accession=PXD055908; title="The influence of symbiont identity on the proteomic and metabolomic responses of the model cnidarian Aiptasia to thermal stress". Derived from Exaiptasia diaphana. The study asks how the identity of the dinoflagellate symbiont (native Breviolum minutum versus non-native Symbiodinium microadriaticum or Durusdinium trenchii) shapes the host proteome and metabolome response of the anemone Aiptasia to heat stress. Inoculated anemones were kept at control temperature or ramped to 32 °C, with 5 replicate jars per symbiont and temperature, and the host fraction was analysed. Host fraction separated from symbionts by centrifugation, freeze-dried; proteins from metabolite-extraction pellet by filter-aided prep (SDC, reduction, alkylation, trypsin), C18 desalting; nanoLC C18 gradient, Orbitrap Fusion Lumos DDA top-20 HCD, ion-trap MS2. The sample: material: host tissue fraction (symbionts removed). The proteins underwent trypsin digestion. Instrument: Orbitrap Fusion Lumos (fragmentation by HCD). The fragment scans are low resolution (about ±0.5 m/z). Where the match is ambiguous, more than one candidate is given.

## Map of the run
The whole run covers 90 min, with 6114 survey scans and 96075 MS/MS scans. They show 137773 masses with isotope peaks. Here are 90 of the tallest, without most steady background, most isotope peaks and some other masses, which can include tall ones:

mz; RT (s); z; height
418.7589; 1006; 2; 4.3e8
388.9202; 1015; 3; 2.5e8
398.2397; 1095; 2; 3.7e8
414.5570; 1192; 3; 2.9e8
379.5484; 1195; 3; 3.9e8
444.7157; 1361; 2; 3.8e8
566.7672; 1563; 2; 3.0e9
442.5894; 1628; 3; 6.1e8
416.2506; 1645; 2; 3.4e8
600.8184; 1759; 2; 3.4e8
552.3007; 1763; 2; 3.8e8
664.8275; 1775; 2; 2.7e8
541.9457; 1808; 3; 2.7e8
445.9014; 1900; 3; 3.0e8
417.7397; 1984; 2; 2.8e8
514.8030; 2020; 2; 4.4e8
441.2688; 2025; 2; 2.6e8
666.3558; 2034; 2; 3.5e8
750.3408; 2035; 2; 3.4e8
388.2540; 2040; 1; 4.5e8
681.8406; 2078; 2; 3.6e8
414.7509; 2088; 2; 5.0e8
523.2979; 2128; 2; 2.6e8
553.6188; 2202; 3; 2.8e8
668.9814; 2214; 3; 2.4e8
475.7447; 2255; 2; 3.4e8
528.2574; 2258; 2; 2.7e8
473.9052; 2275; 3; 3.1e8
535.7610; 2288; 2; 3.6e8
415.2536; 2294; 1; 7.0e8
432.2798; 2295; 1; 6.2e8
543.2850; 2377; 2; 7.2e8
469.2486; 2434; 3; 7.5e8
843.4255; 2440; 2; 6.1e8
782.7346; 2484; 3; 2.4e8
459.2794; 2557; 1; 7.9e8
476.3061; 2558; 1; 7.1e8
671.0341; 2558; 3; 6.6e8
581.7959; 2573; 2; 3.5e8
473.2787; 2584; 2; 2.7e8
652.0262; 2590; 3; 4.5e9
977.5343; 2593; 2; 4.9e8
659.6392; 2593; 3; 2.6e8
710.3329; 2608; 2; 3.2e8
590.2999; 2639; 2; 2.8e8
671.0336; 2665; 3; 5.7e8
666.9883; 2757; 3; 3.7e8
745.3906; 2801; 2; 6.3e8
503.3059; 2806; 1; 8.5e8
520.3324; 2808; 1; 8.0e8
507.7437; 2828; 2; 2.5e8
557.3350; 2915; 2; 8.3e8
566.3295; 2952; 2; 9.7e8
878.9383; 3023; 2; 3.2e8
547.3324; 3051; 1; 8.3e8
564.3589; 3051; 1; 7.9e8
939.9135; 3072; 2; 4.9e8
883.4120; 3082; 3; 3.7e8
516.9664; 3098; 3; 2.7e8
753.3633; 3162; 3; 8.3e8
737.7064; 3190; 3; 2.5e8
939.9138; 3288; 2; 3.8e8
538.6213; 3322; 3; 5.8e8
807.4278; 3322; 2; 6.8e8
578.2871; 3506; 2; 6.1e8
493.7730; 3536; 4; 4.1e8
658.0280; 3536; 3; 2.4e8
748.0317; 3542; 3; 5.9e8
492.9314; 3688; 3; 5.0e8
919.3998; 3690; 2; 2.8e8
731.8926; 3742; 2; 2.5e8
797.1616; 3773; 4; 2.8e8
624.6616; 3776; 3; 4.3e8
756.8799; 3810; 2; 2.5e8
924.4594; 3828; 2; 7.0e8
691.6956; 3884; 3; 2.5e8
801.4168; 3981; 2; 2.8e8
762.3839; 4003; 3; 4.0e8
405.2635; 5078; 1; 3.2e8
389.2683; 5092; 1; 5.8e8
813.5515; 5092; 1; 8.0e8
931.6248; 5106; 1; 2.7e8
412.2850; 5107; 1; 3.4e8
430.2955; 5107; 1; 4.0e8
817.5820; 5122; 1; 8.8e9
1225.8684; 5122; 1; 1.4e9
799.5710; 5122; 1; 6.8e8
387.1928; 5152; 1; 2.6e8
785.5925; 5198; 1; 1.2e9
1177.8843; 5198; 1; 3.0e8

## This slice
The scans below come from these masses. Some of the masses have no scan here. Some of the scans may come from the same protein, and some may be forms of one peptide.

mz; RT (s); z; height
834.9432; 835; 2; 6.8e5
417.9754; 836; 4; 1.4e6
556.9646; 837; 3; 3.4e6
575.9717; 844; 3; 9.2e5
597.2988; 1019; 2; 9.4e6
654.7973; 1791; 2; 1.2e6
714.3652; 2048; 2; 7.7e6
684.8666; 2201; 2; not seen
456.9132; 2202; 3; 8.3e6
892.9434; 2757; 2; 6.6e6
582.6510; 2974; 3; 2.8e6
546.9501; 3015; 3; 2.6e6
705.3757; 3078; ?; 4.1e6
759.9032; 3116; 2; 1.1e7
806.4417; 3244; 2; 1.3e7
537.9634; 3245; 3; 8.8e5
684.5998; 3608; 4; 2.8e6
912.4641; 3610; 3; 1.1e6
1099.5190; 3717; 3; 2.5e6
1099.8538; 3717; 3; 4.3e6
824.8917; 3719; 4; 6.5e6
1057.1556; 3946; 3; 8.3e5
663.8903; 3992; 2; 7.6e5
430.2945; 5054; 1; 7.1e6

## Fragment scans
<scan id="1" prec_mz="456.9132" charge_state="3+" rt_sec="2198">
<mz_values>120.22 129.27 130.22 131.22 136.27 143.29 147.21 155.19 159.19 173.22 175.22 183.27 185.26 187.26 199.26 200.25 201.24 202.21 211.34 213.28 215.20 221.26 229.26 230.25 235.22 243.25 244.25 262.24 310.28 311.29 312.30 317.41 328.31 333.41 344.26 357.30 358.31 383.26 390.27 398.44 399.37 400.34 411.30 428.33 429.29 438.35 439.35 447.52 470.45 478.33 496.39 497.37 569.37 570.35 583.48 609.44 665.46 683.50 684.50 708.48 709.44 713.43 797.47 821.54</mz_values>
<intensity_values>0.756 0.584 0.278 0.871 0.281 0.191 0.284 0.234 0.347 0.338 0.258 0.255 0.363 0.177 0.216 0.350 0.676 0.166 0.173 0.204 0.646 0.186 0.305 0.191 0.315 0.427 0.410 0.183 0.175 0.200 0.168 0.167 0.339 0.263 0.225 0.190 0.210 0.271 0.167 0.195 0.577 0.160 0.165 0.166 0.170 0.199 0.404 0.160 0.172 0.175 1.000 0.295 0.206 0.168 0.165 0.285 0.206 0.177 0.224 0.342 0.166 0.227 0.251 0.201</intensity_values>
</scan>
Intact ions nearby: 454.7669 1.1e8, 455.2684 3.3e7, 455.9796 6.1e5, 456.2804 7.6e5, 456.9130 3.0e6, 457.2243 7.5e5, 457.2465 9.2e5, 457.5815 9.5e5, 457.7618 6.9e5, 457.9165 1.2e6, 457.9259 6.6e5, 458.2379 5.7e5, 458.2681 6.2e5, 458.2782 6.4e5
Assignment: SAGGGAFLVLPHDK (prob. 0.99)
Source protein: Coronin (A0A913Y1F7)
Identified fragments:
* 147.21 = y1
* 262.24 = y2
* 399.37 = y3
* 200.25 = y3 2+
* 496.39 = y4
* 609.44 = y5
* 708.48 = y6
* 821.54 = y7
* 411.30 = y7 2+
* 159.19 = b2
* 129.27 = y1-H2O
* 478.33 = y4-H2O
* 383.26 = b6-H2O
* 131.22 = a2
* 428.33 = b10-H2O 2+ or y13 3+
* 120.22 = Imm-F
* 400.34 = y3 iso1
* 497.37 = y4 iso1
* 709.44 = y6 iso1

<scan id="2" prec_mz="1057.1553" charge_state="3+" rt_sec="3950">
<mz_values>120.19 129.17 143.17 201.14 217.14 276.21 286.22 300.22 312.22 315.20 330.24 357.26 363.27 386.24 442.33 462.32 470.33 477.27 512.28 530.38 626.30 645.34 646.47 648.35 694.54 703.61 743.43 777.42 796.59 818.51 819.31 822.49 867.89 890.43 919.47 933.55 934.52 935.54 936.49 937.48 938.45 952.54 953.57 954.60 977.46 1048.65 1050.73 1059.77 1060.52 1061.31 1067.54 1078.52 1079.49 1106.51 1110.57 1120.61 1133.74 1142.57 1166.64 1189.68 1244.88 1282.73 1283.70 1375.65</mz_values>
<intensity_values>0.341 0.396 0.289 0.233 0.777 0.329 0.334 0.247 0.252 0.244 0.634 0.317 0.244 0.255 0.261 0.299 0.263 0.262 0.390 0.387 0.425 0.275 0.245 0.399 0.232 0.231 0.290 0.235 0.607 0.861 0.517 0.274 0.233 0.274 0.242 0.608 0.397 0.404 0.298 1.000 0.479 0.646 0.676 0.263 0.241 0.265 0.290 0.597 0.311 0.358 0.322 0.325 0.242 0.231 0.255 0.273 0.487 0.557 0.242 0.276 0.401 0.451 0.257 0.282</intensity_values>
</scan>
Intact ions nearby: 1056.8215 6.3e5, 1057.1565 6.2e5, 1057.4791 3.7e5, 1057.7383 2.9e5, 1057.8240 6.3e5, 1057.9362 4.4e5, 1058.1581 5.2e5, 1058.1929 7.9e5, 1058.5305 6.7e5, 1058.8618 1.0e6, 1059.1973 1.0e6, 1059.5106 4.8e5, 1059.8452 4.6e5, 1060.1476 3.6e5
Assignment: SELFQADIFPDTKGDEPSLTAEEWEEGK at M+1 (prob. 0.90)
Source protein: Coronin (A0A913Y1F7)
Identified fragments:
* 462.32 = y4
* 648.35 = y5
* 777.42 = y6
* 977.46 = y8
* 1078.52 = y9
* 1375.65 = y12
* 953.57 = y17 2+
* 1059.77 = y19 2+
* 1189.68 = y21 2+
* 1282.73 = y23 2+
* 217.14 = b2
* 330.24 = b3
* 477.27 = b4
* 129.17 = y1-H2O
* 315.20 = y3-H2O
* 312.22 = b3-H2O
* 1120.61 = a10
* 120.19 = Imm-F
* 1079.49 = y9 iso1

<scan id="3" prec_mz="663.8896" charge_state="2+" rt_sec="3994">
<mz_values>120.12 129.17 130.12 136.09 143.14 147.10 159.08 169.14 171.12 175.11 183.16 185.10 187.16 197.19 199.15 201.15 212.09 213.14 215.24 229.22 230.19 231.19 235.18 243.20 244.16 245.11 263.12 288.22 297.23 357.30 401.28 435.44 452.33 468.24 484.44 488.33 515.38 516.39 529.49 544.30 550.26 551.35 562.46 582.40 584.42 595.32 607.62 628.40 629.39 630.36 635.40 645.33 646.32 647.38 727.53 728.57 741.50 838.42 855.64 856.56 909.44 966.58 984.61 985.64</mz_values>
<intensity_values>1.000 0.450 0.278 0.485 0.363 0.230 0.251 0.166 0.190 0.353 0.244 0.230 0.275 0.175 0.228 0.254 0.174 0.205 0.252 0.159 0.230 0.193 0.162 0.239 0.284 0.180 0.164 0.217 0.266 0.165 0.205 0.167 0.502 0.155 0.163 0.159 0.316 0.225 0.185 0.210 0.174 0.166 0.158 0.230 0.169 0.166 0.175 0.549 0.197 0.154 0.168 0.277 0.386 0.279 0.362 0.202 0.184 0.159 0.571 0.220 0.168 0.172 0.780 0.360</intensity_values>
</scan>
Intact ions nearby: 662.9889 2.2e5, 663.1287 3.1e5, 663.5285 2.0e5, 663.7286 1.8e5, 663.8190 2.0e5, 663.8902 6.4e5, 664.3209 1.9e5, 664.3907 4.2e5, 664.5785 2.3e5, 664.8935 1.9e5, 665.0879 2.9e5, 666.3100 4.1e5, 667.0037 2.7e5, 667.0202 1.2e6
Assignment: AGTIEQVLNILR (prob. 0.99)
Source protein: Calponin-homology (CH) domain-containing protein (A0A913XGG6)
Identified fragments:
* 175.11 = y1
* 288.22 = y2
* 401.28 = y3
* 515.38 = y4
* 628.40 = y5
* 727.53 = y6
* 855.64 = y7
* 984.61 = y8
* 129.17 = b2
* 230.19 = b3
* 966.58 = y8-H2O
* 212.09 = b3-H2O
* 582.40 = b6-H2O
* 909.44 = b9-NH3
* 629.39 = y5 iso1
* 728.57 = y6 iso1
* 856.56 = y7 iso1
* 985.64 = y8 iso1

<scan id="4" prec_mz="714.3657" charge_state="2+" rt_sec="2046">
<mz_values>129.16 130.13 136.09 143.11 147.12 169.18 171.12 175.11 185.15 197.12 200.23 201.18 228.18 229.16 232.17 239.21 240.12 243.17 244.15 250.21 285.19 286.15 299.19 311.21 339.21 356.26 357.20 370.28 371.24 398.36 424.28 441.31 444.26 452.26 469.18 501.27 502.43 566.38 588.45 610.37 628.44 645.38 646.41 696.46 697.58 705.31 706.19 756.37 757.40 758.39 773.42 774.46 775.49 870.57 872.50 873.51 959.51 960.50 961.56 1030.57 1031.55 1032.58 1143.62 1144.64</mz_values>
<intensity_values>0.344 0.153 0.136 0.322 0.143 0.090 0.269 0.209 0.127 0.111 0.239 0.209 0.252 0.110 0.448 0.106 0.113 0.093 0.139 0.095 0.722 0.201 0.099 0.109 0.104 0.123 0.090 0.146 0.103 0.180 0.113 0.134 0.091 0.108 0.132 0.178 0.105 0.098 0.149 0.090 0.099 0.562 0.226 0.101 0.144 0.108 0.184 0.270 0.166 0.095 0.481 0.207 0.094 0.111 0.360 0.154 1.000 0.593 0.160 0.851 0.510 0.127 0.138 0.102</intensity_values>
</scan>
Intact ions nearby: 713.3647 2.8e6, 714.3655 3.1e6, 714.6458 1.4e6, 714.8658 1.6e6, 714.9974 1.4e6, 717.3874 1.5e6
Assignment: GINLASVQGSGPDGR (prob. 0.99)
Source protein: Acetyltransferase component of pyruvate dehydrogenase complex (A0A913WX16)
Identified fragments:
* 175.11 = y1
* 232.17 = y2
* 444.26 = y4
* 501.27 = y5
* 588.45 = y6
* 645.38 = y7
* 773.42 = y8
* 872.50 = y9
* 959.51 = y10
* 1030.57 = y11
* 1143.62 = y12
* 171.12 = b2
* 285.19 = b3
* 398.36 = b4
* 469.18 = b5
* 756.37 = y8-NH3
* 452.26 = b5-NH3
* 143.11 = a2
* 370.28 = a4
* 441.31 = a5
* 705.31 = parent-H2O 2+
* 646.41 = y7 iso1
* 757.40 = y8-NH3 iso1
* 774.46 = y8 iso1
* 873.51 = y9 iso1
* 960.50 = y10 iso1
* 1031.55 = y11 iso1
* 1144.64 = y12 iso1

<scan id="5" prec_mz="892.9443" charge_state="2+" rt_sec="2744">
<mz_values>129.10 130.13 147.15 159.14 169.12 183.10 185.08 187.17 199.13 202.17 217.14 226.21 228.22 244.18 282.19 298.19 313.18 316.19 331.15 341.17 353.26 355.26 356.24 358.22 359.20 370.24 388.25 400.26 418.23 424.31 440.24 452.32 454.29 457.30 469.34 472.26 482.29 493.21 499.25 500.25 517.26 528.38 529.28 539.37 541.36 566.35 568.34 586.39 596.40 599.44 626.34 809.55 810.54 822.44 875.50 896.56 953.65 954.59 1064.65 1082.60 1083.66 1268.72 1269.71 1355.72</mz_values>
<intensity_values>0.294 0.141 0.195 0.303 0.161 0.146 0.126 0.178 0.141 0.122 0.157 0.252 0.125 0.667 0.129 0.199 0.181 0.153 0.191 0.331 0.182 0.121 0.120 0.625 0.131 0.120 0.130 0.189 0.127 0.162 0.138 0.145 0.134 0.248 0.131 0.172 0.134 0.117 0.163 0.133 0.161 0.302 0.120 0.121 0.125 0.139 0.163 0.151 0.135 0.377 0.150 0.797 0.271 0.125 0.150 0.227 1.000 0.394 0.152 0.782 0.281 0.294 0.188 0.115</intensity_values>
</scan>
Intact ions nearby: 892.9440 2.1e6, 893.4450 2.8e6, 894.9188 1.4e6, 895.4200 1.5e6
Assignment: VSENSWEGSPIAAVNPK (prob. 0.99)
Source protein: Coronin (A0A913Y1F7)
Identified fragments:
* 147.15 = y1
* 244.18 = y2
* 358.22 = y3
* 457.30 = y4
* 528.38 = y5
* 599.44 = y6
* 809.55 = y8
* 896.56 = y9
* 953.65 = y10
* 1082.60 = y11
* 1268.72 = y12
* 1355.72 = y13
* 187.17 = b2
* 316.19 = b3
* 517.26 = b5
* 129.10 = y1-H2O
* 226.21 = y2-H2O
* 1064.65 = y11-H2O
* 169.12 = b2-H2O
* 298.19 = b3-H2O
* 499.25 = b5-H2O
* 359.20 = y3 iso1
* 529.28 = y5 iso1
* 810.54 = y8 iso1
* 954.59 = y10 iso1
* 1083.66 = y11 iso1
* 1269.71 = y12 iso1

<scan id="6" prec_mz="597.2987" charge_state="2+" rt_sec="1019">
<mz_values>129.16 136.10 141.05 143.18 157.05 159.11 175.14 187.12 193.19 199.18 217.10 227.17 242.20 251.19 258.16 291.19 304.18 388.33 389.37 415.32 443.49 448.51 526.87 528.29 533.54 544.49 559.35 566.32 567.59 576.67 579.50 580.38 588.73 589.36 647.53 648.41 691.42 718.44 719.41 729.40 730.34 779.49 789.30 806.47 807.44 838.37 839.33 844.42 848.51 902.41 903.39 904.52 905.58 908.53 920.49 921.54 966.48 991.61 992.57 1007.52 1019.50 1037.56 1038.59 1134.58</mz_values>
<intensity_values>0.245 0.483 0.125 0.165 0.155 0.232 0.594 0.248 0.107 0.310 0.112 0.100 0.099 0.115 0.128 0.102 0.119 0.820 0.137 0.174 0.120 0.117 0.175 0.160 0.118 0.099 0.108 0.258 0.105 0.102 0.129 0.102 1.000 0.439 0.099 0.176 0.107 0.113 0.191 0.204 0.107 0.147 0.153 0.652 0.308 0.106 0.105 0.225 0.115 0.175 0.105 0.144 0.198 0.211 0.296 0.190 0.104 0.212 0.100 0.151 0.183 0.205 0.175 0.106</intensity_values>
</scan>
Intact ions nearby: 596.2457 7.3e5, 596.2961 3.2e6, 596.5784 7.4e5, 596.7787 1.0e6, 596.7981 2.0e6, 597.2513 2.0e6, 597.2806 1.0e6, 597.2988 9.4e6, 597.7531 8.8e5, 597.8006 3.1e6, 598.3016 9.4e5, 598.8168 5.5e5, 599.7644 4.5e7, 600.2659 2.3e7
Assignment: REEIYDNVR (prob. 0.99)
Source protein: Coronin (A0A913Y1F7)
Identified fragments:
* 175.14 = y1
* 388.33 = y3
* 779.49 = y6
* 908.53 = y7
* 1037.56 = y8
* 415.32 = b3
* 528.29 = b4
* 691.42 = b5
* 806.47 = b6
* 920.49 = b7
* 1019.50 = b8
* 648.41 = y5-H2O
* 902.41 = b7-H2O
* 129.16 = a1
* 258.16 = a2
* 588.73 = parent-H2O 2+
* 136.10 = Imm-Y
* 389.37 = y3 iso1
* 807.44 = b6 iso1
* 903.39 = b7-H2O iso1
* 921.54 = b7 iso1

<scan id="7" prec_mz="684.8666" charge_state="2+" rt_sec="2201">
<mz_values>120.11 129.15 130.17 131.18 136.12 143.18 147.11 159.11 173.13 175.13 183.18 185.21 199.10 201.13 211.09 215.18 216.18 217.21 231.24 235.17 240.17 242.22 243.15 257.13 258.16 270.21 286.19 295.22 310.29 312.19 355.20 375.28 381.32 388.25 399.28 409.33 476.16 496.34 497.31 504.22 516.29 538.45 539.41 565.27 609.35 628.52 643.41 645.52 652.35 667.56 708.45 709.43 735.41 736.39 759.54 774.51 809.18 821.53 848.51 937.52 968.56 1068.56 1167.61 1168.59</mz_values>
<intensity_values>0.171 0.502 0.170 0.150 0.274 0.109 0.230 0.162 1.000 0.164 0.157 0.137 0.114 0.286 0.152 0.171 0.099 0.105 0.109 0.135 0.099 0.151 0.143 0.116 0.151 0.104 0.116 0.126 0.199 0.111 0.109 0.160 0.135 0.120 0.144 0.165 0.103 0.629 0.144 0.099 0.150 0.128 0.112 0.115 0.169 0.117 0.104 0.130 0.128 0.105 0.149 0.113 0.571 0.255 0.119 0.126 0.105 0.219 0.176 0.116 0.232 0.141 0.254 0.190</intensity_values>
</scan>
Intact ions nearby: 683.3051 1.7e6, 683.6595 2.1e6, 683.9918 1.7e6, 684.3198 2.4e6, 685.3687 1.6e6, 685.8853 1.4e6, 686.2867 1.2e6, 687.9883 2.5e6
Same neutral mass as scan 1, at another charge and at about the same time. Shared peaks include scan 1's b2, y1, y3, y4, y5, y6 and y7.
Assignment: SAGGGAFLVLPHDK (prob. 0.99)
Source protein: Coronin (A0A913Y1F7)
Identified fragments:
* 147.11 = y1
* 399.28 = y3
* 496.34 = y4
* 609.35 = y5
* 708.45 = y6
* 821.53 = y7
* 968.56 = y8
* 159.11 = b2
* 129.15 = y1-H2O
* 312.19 = b5-H2O
* 643.41 = b8-H2O
* 120.11 = Imm-F
* 497.31 = y4 iso1

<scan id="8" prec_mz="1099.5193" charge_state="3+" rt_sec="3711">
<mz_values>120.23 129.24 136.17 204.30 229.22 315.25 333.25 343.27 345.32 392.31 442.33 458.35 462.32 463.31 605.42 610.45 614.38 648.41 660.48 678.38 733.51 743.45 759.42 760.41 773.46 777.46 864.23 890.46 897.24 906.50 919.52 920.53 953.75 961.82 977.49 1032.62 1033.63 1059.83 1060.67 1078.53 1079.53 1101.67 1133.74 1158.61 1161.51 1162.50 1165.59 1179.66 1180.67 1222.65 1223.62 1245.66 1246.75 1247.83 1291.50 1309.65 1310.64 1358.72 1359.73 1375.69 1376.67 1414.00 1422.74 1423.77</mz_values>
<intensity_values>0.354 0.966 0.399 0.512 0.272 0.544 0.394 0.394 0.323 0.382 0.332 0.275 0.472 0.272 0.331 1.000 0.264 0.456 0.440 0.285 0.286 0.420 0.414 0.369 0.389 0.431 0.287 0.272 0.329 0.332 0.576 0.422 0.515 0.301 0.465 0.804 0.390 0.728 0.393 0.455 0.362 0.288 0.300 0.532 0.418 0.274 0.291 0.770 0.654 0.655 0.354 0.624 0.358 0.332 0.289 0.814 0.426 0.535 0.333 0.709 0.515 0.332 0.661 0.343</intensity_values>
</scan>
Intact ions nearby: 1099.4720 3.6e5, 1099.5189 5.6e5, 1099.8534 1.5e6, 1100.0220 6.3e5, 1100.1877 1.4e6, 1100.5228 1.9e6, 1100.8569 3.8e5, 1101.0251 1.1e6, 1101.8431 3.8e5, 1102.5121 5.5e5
Assignment: KSELFQADIFPDTKGDEPSLTAEEWEEGK (prob. 0.99)
Source protein: Coronin (A0A913Y1F7)
Identified fragments:
* 204.30 = y2
* 333.25 = y3
* 462.32 = y4
* 648.41 = y5
* 777.46 = y6
* 906.50 = y7
* 977.49 = y8
* 1078.53 = y9
* 1375.69 = y12
* 953.75 = y17 2+
* 1059.83 = y19 2+
* 345.32 = b3
* 458.35 = b4
* 605.42 = b5
* 733.51 = b6
* 919.52 = b8
* 1032.62 = b9
* 1179.66 = b10
* 897.24 = b16 2+
* 961.82 = b17 2+
* 120.23 = Imm-F
* 920.53 = b8 iso1
* 1033.63 = b9 iso1
* 1079.53 = y9 iso1
* 1180.67 = b10 iso1
* 1376.67 = y12 iso1

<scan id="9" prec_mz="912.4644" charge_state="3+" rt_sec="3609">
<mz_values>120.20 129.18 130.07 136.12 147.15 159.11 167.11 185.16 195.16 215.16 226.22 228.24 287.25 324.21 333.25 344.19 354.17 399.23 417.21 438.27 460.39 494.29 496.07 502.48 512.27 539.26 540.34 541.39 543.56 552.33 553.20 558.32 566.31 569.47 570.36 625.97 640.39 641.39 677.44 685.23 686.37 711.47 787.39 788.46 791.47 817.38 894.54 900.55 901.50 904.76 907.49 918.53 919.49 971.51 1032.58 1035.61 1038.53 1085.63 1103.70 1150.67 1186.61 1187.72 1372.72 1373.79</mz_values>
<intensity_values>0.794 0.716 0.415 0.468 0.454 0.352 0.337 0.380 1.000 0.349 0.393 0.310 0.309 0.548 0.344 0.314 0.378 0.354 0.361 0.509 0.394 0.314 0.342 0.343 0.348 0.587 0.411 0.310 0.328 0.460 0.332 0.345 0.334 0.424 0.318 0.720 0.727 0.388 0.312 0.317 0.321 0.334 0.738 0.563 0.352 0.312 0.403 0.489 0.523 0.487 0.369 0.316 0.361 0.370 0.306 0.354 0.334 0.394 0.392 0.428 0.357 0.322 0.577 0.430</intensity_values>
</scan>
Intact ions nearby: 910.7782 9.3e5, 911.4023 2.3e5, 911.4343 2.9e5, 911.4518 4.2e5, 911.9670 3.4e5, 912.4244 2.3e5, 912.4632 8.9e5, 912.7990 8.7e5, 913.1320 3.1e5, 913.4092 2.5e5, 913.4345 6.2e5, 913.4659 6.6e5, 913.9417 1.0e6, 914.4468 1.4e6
Assignment: GHEGGKPQQIAFLGETNALFTTGFSK (prob. 0.99)
Source protein: Coronin (A0A913Y1F7)
Identified fragments:
* 147.15 = y1
* 539.26 = y5
* 640.39 = y6
* 787.39 = y7
* 900.55 = y8
* 971.51 = y9
* 1085.63 = y10
* 1186.61 = y11
* 1372.72 = y13
* 195.16 = b2
* 324.21 = b3
* 566.31 = b6
* 791.47 = b8
* 919.49 = b9
* 460.39 = b9 2+
* 1032.58 = b10
* 1103.70 = b11
* 552.33 = b11 2+
* 625.97 = b12 2+
* 918.53 = b18 2+
* 129.18 = y1-H2O
* 901.50 = b9-H2O
* 167.11 = a2
* 438.27 = y4 or b5
* 120.20 = Imm-F
* 641.39 = y6 iso1
* 1187.72 = y11 iso1
* 1373.79 = y13 iso1

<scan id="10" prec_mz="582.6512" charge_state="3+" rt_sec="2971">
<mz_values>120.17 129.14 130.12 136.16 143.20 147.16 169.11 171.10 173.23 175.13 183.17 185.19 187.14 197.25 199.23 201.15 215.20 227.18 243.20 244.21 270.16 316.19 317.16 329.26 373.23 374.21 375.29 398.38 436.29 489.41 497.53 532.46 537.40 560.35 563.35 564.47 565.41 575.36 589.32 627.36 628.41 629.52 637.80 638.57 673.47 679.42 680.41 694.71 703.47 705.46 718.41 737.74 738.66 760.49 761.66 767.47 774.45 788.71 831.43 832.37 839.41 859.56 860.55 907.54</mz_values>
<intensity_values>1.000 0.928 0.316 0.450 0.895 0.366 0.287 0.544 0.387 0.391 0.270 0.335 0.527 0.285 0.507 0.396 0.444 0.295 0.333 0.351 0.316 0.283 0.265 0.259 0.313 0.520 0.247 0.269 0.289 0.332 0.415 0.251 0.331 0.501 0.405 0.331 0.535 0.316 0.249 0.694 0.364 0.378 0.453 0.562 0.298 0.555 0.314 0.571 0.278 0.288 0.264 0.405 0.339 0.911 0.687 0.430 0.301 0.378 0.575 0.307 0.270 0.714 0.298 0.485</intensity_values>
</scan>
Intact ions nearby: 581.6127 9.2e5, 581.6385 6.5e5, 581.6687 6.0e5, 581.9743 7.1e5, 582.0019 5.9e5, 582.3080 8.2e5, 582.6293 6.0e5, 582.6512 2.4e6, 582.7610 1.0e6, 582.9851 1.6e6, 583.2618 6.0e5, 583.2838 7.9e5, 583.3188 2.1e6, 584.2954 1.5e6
Assignment: GLTSINSDVVSLADKAR (prob. 0.99)
Source protein: Acetyltransferase component of pyruvate dehydrogenase complex (A0A913WX16)
Identified fragments:
* 175.13 = y1
* 374.21 = y3
* 489.41 = y4
* 560.35 = y5
* 673.47 = y6
* 760.49 = y7
* 859.56 = y8
* 637.80 = y12 2+
* 694.71 = y13 2+
* 788.71 = y15 2+
* 171.10 = b2
* 629.52 = b13 2+
* 143.20 = a2
* 244.21 = a3
* 537.40 = y10 2+ or b11 2+
* 860.55 = y8 iso1

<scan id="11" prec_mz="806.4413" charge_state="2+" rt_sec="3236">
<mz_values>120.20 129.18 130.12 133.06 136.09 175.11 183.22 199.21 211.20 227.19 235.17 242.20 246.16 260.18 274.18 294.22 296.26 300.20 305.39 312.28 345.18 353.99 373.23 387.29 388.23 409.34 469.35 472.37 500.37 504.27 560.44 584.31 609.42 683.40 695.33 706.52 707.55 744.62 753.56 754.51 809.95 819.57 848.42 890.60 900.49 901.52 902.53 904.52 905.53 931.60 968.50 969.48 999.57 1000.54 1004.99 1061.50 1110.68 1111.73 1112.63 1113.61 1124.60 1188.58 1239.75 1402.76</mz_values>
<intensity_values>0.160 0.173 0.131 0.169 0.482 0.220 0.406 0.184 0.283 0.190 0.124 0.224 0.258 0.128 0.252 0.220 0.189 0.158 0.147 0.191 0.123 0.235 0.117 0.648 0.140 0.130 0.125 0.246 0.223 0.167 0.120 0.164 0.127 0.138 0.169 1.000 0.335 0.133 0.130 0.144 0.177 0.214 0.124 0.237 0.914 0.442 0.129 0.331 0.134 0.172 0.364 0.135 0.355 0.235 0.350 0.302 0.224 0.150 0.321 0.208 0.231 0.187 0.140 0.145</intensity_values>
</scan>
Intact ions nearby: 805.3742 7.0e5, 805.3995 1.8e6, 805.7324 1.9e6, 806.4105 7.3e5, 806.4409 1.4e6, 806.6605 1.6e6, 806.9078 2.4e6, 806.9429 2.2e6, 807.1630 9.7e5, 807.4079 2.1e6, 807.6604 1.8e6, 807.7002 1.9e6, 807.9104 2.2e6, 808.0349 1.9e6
Assignment: LLC[+57.0215]IIVPNQEDVAK (prob. 0.90)
Source protein: Acetyltransferase component of pyruvate dehydrogenase complex (A0A913WX16)
Identified fragments:
* 900.49 = y8
* 999.57 = y9
* 1112.63 = y10
* 227.19 = b2
* 387.29 = b3
* 500.37 = b4
* 129.18 = y1-H2O
* 300.20 = y3-NH3
* 199.21 = a2
* 472.37 = a4
* 388.23 = b3 iso1
* 901.52 = y8 iso1
* 1000.54 = y9 iso1
* 1113.61 = y10 iso1

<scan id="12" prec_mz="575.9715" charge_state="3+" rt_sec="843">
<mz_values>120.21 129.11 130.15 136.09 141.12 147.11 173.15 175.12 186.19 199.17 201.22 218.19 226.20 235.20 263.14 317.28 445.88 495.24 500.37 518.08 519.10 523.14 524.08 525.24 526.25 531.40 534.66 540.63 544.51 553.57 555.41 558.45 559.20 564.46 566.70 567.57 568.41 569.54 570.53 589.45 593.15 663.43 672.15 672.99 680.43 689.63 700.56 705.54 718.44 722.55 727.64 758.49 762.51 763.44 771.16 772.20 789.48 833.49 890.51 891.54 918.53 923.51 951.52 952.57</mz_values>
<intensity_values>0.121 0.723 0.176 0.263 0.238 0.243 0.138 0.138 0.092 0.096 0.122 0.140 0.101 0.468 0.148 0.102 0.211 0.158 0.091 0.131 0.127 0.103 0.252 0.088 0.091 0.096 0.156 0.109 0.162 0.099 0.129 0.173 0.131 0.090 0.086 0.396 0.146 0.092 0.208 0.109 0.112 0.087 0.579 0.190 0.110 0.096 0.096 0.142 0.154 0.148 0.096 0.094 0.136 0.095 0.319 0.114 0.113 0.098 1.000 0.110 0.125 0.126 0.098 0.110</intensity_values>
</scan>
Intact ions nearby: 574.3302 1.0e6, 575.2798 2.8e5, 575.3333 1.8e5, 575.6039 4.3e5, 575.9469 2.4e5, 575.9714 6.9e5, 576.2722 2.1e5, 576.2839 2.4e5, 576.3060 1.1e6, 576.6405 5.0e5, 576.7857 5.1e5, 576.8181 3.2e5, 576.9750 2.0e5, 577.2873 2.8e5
Assignment: [+57.0215]-KPTPGAAKEEEVDVAK (prob. 0.70); else K[+57.0215]PTPGAAKEEEVDVAK (prob. 0.05)
Source protein: Coronin (A0A913Y1F7), if the peptide is right
Identified fragments for the first candidate:
* 147.11 = y1
* 218.19 = y2
* 317.28 = y3
* 531.40 = y5
* 789.48 = y7
* 918.53 = y8
* 524.08 = y9 2+
* 672.15 = y13 2+
* 722.55 = y14 2+
* 771.16 = y15 2+
* 186.19 = b1
* 680.43 = b7
* 705.54 = b13 2+
* 129.11 = y1-H2O

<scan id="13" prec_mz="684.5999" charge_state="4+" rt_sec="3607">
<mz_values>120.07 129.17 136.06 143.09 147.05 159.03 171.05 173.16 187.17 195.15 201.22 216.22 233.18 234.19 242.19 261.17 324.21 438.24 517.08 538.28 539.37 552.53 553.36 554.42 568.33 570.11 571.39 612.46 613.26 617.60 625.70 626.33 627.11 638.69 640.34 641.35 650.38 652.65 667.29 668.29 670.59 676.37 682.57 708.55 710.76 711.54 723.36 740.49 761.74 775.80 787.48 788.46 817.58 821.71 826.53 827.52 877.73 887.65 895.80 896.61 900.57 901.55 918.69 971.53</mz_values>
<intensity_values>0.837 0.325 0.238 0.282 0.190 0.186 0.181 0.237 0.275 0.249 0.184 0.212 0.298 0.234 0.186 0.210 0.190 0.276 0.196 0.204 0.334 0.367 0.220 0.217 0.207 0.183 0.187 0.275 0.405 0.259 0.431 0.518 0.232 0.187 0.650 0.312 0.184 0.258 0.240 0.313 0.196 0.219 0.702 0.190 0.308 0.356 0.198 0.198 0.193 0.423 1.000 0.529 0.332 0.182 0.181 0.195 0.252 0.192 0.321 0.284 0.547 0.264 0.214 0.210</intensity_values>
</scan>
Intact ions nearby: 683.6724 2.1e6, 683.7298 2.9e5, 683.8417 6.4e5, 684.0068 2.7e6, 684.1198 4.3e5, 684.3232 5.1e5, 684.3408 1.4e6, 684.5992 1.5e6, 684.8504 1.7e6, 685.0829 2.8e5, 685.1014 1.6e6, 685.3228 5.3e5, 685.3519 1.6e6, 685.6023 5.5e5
Same neutral mass as scan 9, at another charge and at about the same time. The peaks in common include scan 9's b11 2+, b18 2+, y1, y5, y6, y7, y8 and y9.
Assignment: GHEGGKPQQIAFLGETNALFTTGFSK (prob. 0.99)
Source protein: Coronin (A0A913Y1F7)
Identified fragments:
* 147.05 = y1
* 234.19 = y2
* 539.37 = y5
* 640.34 = y6
* 787.48 = y7
* 900.57 = y8
* 971.53 = y9
* 195.15 = b2
* 324.21 = b3
* 517.08 = b10 2+
* 552.53 = b11 2+
* 682.57 = b13 2+
* 710.76 = b14 2+
* 775.80 = b15 2+
* 918.69 = b18 2+
* 129.17 = y1-H2O
* 216.22 = y2-H2O
* 438.24 = b5 or y4
* 120.07 = Imm-F
* 641.35 = y6 iso1
* 788.46 = y7 iso1
* 901.55 = y8 iso1

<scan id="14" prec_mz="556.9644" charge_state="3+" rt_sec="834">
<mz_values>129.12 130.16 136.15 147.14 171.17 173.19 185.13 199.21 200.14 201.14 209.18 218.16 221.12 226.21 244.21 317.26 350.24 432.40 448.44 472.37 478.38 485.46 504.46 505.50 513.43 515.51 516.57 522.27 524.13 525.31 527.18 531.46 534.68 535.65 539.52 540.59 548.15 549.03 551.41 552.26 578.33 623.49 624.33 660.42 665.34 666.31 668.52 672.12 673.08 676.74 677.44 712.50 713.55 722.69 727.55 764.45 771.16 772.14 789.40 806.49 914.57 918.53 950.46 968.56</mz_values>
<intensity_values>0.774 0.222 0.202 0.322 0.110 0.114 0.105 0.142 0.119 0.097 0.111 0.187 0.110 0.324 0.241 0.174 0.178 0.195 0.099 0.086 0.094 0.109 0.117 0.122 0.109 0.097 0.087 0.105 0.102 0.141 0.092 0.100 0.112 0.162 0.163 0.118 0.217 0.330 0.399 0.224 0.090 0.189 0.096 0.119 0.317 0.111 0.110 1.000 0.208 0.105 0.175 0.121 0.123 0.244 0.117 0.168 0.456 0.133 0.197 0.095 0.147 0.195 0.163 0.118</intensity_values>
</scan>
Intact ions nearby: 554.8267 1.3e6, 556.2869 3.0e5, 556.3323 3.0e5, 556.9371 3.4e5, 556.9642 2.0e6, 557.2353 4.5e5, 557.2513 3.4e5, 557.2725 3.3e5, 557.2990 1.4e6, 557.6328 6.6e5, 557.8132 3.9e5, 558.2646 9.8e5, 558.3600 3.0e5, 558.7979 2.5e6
Assignment: KPTPGAAKEEEVDVAK (prob. 0.99)
Source protein: Coronin (A0A913Y1F7)
Identified fragments:
* 147.14 = y1
* 218.16 = y2
* 317.26 = y3
* 531.46 = y5
* 660.42 = y6
* 789.40 = y7
* 918.53 = y8
* 524.13 = y9 2+
* 672.12 = y13 2+
* 722.69 = y14 2+
* 771.16 = y15 2+
* 226.21 = b2
* 505.50 = b10 2+
* 129.12 = y1-H2O
* 209.18 = b2-NH3
* 623.49 = y12 2+ or b7

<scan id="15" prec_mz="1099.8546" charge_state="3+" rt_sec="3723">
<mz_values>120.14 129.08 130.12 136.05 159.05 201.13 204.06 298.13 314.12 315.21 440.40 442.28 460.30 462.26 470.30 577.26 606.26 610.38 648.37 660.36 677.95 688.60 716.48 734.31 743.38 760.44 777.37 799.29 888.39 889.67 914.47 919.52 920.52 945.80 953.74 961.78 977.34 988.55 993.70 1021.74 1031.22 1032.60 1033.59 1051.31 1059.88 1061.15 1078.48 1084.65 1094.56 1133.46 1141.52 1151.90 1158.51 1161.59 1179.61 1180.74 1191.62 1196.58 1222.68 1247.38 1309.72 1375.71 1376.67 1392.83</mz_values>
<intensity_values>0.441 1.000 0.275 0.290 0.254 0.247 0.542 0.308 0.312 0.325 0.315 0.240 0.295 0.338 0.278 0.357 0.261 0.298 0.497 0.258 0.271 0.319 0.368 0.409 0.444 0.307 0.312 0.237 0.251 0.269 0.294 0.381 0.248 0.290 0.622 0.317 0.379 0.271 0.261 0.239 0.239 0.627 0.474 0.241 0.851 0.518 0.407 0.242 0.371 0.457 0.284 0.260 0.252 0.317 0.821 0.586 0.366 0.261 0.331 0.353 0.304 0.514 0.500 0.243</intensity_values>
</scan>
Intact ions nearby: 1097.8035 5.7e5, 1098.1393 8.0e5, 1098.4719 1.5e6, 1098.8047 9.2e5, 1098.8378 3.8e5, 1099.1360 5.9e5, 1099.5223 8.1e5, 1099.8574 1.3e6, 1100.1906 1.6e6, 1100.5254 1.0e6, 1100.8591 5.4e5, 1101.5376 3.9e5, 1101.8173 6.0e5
Assignment: KSELFQADIFPDTKGDEPSLTAEEWEEGK at M+1 (prob. 0.99)
Source protein: Coronin (A0A913Y1F7)
Identified fragments:
* 204.06 = y2
* 462.26 = y4
* 648.37 = y5
* 777.37 = y6
* 977.34 = y8
* 1078.48 = y9
* 1191.62 = y10
* 1375.71 = y12
* 688.60 = y12 2+
* 953.74 = y17 2+
* 1059.88 = y19 2+
* 1133.46 = y20 2+
* 1247.38 = y22 2+
* 919.52 = b8
* 460.30 = b8 2+
* 1032.60 = b9
* 1179.61 = b10
* 961.78 = b17 2+
* 1196.58 = b22 2+
* 945.80 = b25 3+
* 129.08 = y1-H2O
* 1161.59 = b10-H2O
* 1151.90 = b21-H2O 2+
* 120.14 = Imm-F
* 159.05 = Imm-W
* 920.52 = b8 iso1
* 1033.59 = b9 iso1
* 1180.74 = b10 iso1
* 1376.67 = y12 iso1

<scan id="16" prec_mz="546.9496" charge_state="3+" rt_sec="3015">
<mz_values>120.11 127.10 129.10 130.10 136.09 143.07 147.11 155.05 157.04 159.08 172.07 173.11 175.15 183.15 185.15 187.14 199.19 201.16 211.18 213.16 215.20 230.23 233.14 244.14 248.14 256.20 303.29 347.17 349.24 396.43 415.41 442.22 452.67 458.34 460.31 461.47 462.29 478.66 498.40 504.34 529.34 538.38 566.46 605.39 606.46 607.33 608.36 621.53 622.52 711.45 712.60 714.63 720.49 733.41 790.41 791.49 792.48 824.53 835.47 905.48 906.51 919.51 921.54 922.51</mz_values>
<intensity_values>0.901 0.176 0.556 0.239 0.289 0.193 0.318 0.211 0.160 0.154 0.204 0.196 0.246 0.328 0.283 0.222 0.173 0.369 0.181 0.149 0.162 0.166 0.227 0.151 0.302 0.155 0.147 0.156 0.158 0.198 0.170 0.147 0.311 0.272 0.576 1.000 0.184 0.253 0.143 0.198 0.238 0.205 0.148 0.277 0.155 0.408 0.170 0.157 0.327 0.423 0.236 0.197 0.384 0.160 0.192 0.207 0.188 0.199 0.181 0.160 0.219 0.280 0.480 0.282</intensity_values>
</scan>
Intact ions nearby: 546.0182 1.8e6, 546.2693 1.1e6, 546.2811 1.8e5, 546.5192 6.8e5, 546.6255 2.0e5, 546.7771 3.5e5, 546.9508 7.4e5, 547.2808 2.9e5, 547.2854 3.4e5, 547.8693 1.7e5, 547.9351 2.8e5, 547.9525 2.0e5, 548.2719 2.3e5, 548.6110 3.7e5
Relative to scan 8, this peptide measures about 1657.71 Da lighter. Recurring here: that scan's b4, b5, b6 and b8.
Assignment: KSELFQADIFPDTK (prob. 0.99)
Source protein: Coronin (A0A913Y1F7)
Identified fragments:
* 147.11 = y1
* 248.14 = y2
* 460.31 = y4
* 607.33 = y5
* 720.49 = y6
* 835.47 = y7
* 906.51 = y8
* 458.34 = b4
* 605.39 = b5
* 303.29 = b5 2+
* 733.41 = b6
* 919.51 = b8
* 129.10 = y1-H2O
* 199.19 = b2-NH3
* 120.11 = Imm-F
* 608.36 = y5 iso1

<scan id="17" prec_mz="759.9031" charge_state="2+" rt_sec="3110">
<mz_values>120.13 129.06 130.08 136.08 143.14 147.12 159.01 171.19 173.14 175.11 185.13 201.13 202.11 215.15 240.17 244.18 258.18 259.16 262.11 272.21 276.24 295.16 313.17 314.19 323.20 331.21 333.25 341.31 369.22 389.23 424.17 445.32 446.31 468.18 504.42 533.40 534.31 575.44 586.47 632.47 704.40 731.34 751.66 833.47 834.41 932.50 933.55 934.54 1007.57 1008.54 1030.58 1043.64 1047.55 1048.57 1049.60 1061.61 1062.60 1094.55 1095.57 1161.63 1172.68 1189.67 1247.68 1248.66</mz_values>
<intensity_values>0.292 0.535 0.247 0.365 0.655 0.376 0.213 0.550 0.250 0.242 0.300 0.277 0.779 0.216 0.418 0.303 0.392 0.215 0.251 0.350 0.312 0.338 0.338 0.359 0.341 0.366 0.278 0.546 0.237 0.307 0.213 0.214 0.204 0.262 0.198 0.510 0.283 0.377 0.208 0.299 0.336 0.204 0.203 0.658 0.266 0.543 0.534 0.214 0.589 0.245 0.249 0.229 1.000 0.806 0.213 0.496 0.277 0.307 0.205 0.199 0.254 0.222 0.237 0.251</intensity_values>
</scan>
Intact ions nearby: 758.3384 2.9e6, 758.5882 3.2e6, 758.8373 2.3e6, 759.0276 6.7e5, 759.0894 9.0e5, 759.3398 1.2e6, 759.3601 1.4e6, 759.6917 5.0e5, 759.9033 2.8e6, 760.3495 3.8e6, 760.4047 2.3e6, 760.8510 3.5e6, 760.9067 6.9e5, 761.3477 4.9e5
Against scan 10, this peptide measures about 227.14 Da lighter. Recurring here: scan 10's b2. Shifted by that mass: scan 10's y3 to 147.12 (y1 here), y4 to 262.11 (y2 here), y5 to 333.25 (y3 here), y6 to 446.31 (y4 here), y7 to 533.40 (y5 here).
Assignment: GLTSINSDVVSLADK (prob. 0.99)
Source protein: Acetyltransferase component of pyruvate dehydrogenase complex (A0A913WX16)
Identified fragments:
* 147.12 = y1
* 262.11 = y2
* 333.25 = y3
* 446.31 = y4
* 533.40 = y5
* 632.47 = y6
* 933.55 = y9
* 1047.55 = y10
* 1247.68 = y12
* 171.19 = b2
* 272.21 = b3
* 586.47 = b6
* 129.06 = y1-H2O
* 1030.58 = y10-NH3
* 341.31 = b4-H2O
* 143.14 = a2
* 244.18 = a3
* 331.21 = a4
* 731.34 = y7 or y14 2+
* 934.54 = y9 iso1
* 1048.57 = y10 iso1

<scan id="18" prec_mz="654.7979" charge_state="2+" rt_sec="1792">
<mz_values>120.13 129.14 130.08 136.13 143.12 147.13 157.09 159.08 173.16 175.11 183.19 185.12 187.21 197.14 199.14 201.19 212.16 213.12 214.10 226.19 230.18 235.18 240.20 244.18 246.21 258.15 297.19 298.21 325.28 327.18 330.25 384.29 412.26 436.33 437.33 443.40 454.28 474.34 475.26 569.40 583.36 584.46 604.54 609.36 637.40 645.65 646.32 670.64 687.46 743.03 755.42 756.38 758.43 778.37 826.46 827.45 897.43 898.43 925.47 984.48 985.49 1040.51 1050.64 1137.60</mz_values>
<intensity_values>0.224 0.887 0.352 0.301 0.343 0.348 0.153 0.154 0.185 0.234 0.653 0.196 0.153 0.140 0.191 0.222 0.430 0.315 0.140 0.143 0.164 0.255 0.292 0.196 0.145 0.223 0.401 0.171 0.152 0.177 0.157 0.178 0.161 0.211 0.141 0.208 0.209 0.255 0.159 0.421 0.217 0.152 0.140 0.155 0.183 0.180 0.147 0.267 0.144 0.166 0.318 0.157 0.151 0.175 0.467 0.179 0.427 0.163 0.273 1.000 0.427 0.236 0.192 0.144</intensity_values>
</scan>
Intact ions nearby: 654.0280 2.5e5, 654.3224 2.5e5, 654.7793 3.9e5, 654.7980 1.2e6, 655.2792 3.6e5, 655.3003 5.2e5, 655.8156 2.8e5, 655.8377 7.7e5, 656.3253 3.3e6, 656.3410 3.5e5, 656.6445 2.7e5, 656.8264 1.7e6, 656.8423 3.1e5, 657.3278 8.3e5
Assignment: GGPISAAGDEC[+57.0215]FK (prob. 0.99)
Source protein: Uncharacterized protein (A0A913XY91)
Identified fragments:
* 147.13 = y1
* 454.28 = y3
* 583.36 = y4
* 755.42 = y6
* 826.46 = y7
* 897.43 = y8
* 984.48 = y9
* 212.16 = b3
* 325.28 = b4
* 412.26 = b5
* 129.14 = y1-H2O
* 436.33 = y3-H2O
* 384.29 = a5
* 120.13 = Imm-F
* 756.38 = y6 iso1
* 827.45 = y7 iso1
* 898.43 = y8 iso1
* 985.49 = y9 iso1

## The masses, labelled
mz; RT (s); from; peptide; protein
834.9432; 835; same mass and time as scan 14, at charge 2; KPTPGAAKEEEVDVAK; Coronin (A0A913Y1F7)
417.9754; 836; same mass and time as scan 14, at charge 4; KPTPGAAKEEEVDVAK; Coronin (A0A913Y1F7)
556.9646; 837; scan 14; KPTPGAAKEEEVDVAK; Coronin (A0A913Y1F7)
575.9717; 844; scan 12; [+57.0215]-KPTPGAAKEEEVDVAK (uncertain); Coronin (A0A913Y1F7), if the peptide is right
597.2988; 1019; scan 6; REEIYDNVR; Coronin (A0A913Y1F7)
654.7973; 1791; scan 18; GGPISAAGDEC[+57.0215]FK; Uncharacterized protein (A0A913XY91)
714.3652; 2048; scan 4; GINLASVQGSGPDGR; Acetyltransferase component of pyruvate dehydrogenase complex (A0A913WX16)
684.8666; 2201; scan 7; SAGGGAFLVLPHDK; Coronin (A0A913Y1F7)
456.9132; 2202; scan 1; SAGGGAFLVLPHDK; Coronin (A0A913Y1F7)
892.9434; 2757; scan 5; VSENSWEGSPIAAVNPK; Coronin (A0A913Y1F7)
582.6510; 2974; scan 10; GLTSINSDVVSLADKAR; Acetyltransferase component of pyruvate dehydrogenase complex (A0A913WX16)
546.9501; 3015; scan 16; KSELFQADIFPDTK; Coronin (A0A913Y1F7)
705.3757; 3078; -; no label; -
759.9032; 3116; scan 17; GLTSINSDVVSLADK; Acetyltransferase component of pyruvate dehydrogenase complex (A0A913WX16)
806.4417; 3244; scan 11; LLC[+57.0215]IIVPNQEDVAK; Acetyltransferase component of pyruvate dehydrogenase complex (A0A913WX16)
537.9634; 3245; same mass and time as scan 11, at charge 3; LLC[+57.0215]IIVPNQEDVAK; Acetyltransferase component of pyruvate dehydrogenase complex (A0A913WX16)
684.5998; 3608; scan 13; GHEGGKPQQIAFLGETNALFTTGFSK; Coronin (A0A913Y1F7)
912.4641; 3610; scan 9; GHEGGKPQQIAFLGETNALFTTGFSK; Coronin (A0A913Y1F7)
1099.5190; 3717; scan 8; KSELFQADIFPDTKGDEPSLTAEEWEEGK; Coronin (A0A913Y1F7)
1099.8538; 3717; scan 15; KSELFQADIFPDTKGDEPSLTAEEWEEGK at M+1; Coronin (A0A913Y1F7)
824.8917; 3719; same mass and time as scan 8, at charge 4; KSELFQADIFPDTKGDEPSLTAEEWEEGK; Coronin (A0A913Y1F7)
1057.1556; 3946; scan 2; SELFQADIFPDTKGDEPSLTAEEWEEGK at M+1; Coronin (A0A913Y1F7)
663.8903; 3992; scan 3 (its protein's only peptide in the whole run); AGTIEQVLNILR; Calponin-homology (CH) domain-containing protein (A0A913XGG6) (rests on one peptide)
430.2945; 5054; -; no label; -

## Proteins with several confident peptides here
- Scans 1, 2, 5, 6, 7, 8, 9, 13, 14, 15 and 16: 8 peptides of Coronin (A0A913Y1F7). These scans cover residues 20-45, 53-66, 214-239, 356-384 and 425-440 of its 484 residues. Scan 12 may belong here too.
- Scans 4, 10, 11 and 17: 4 peptides of Acetyltransferase component of pyruvate dehydrogenase complex (A0A913WX16). These scans cover residues 140-153, 222-236 and 379-395 of its 494 residues.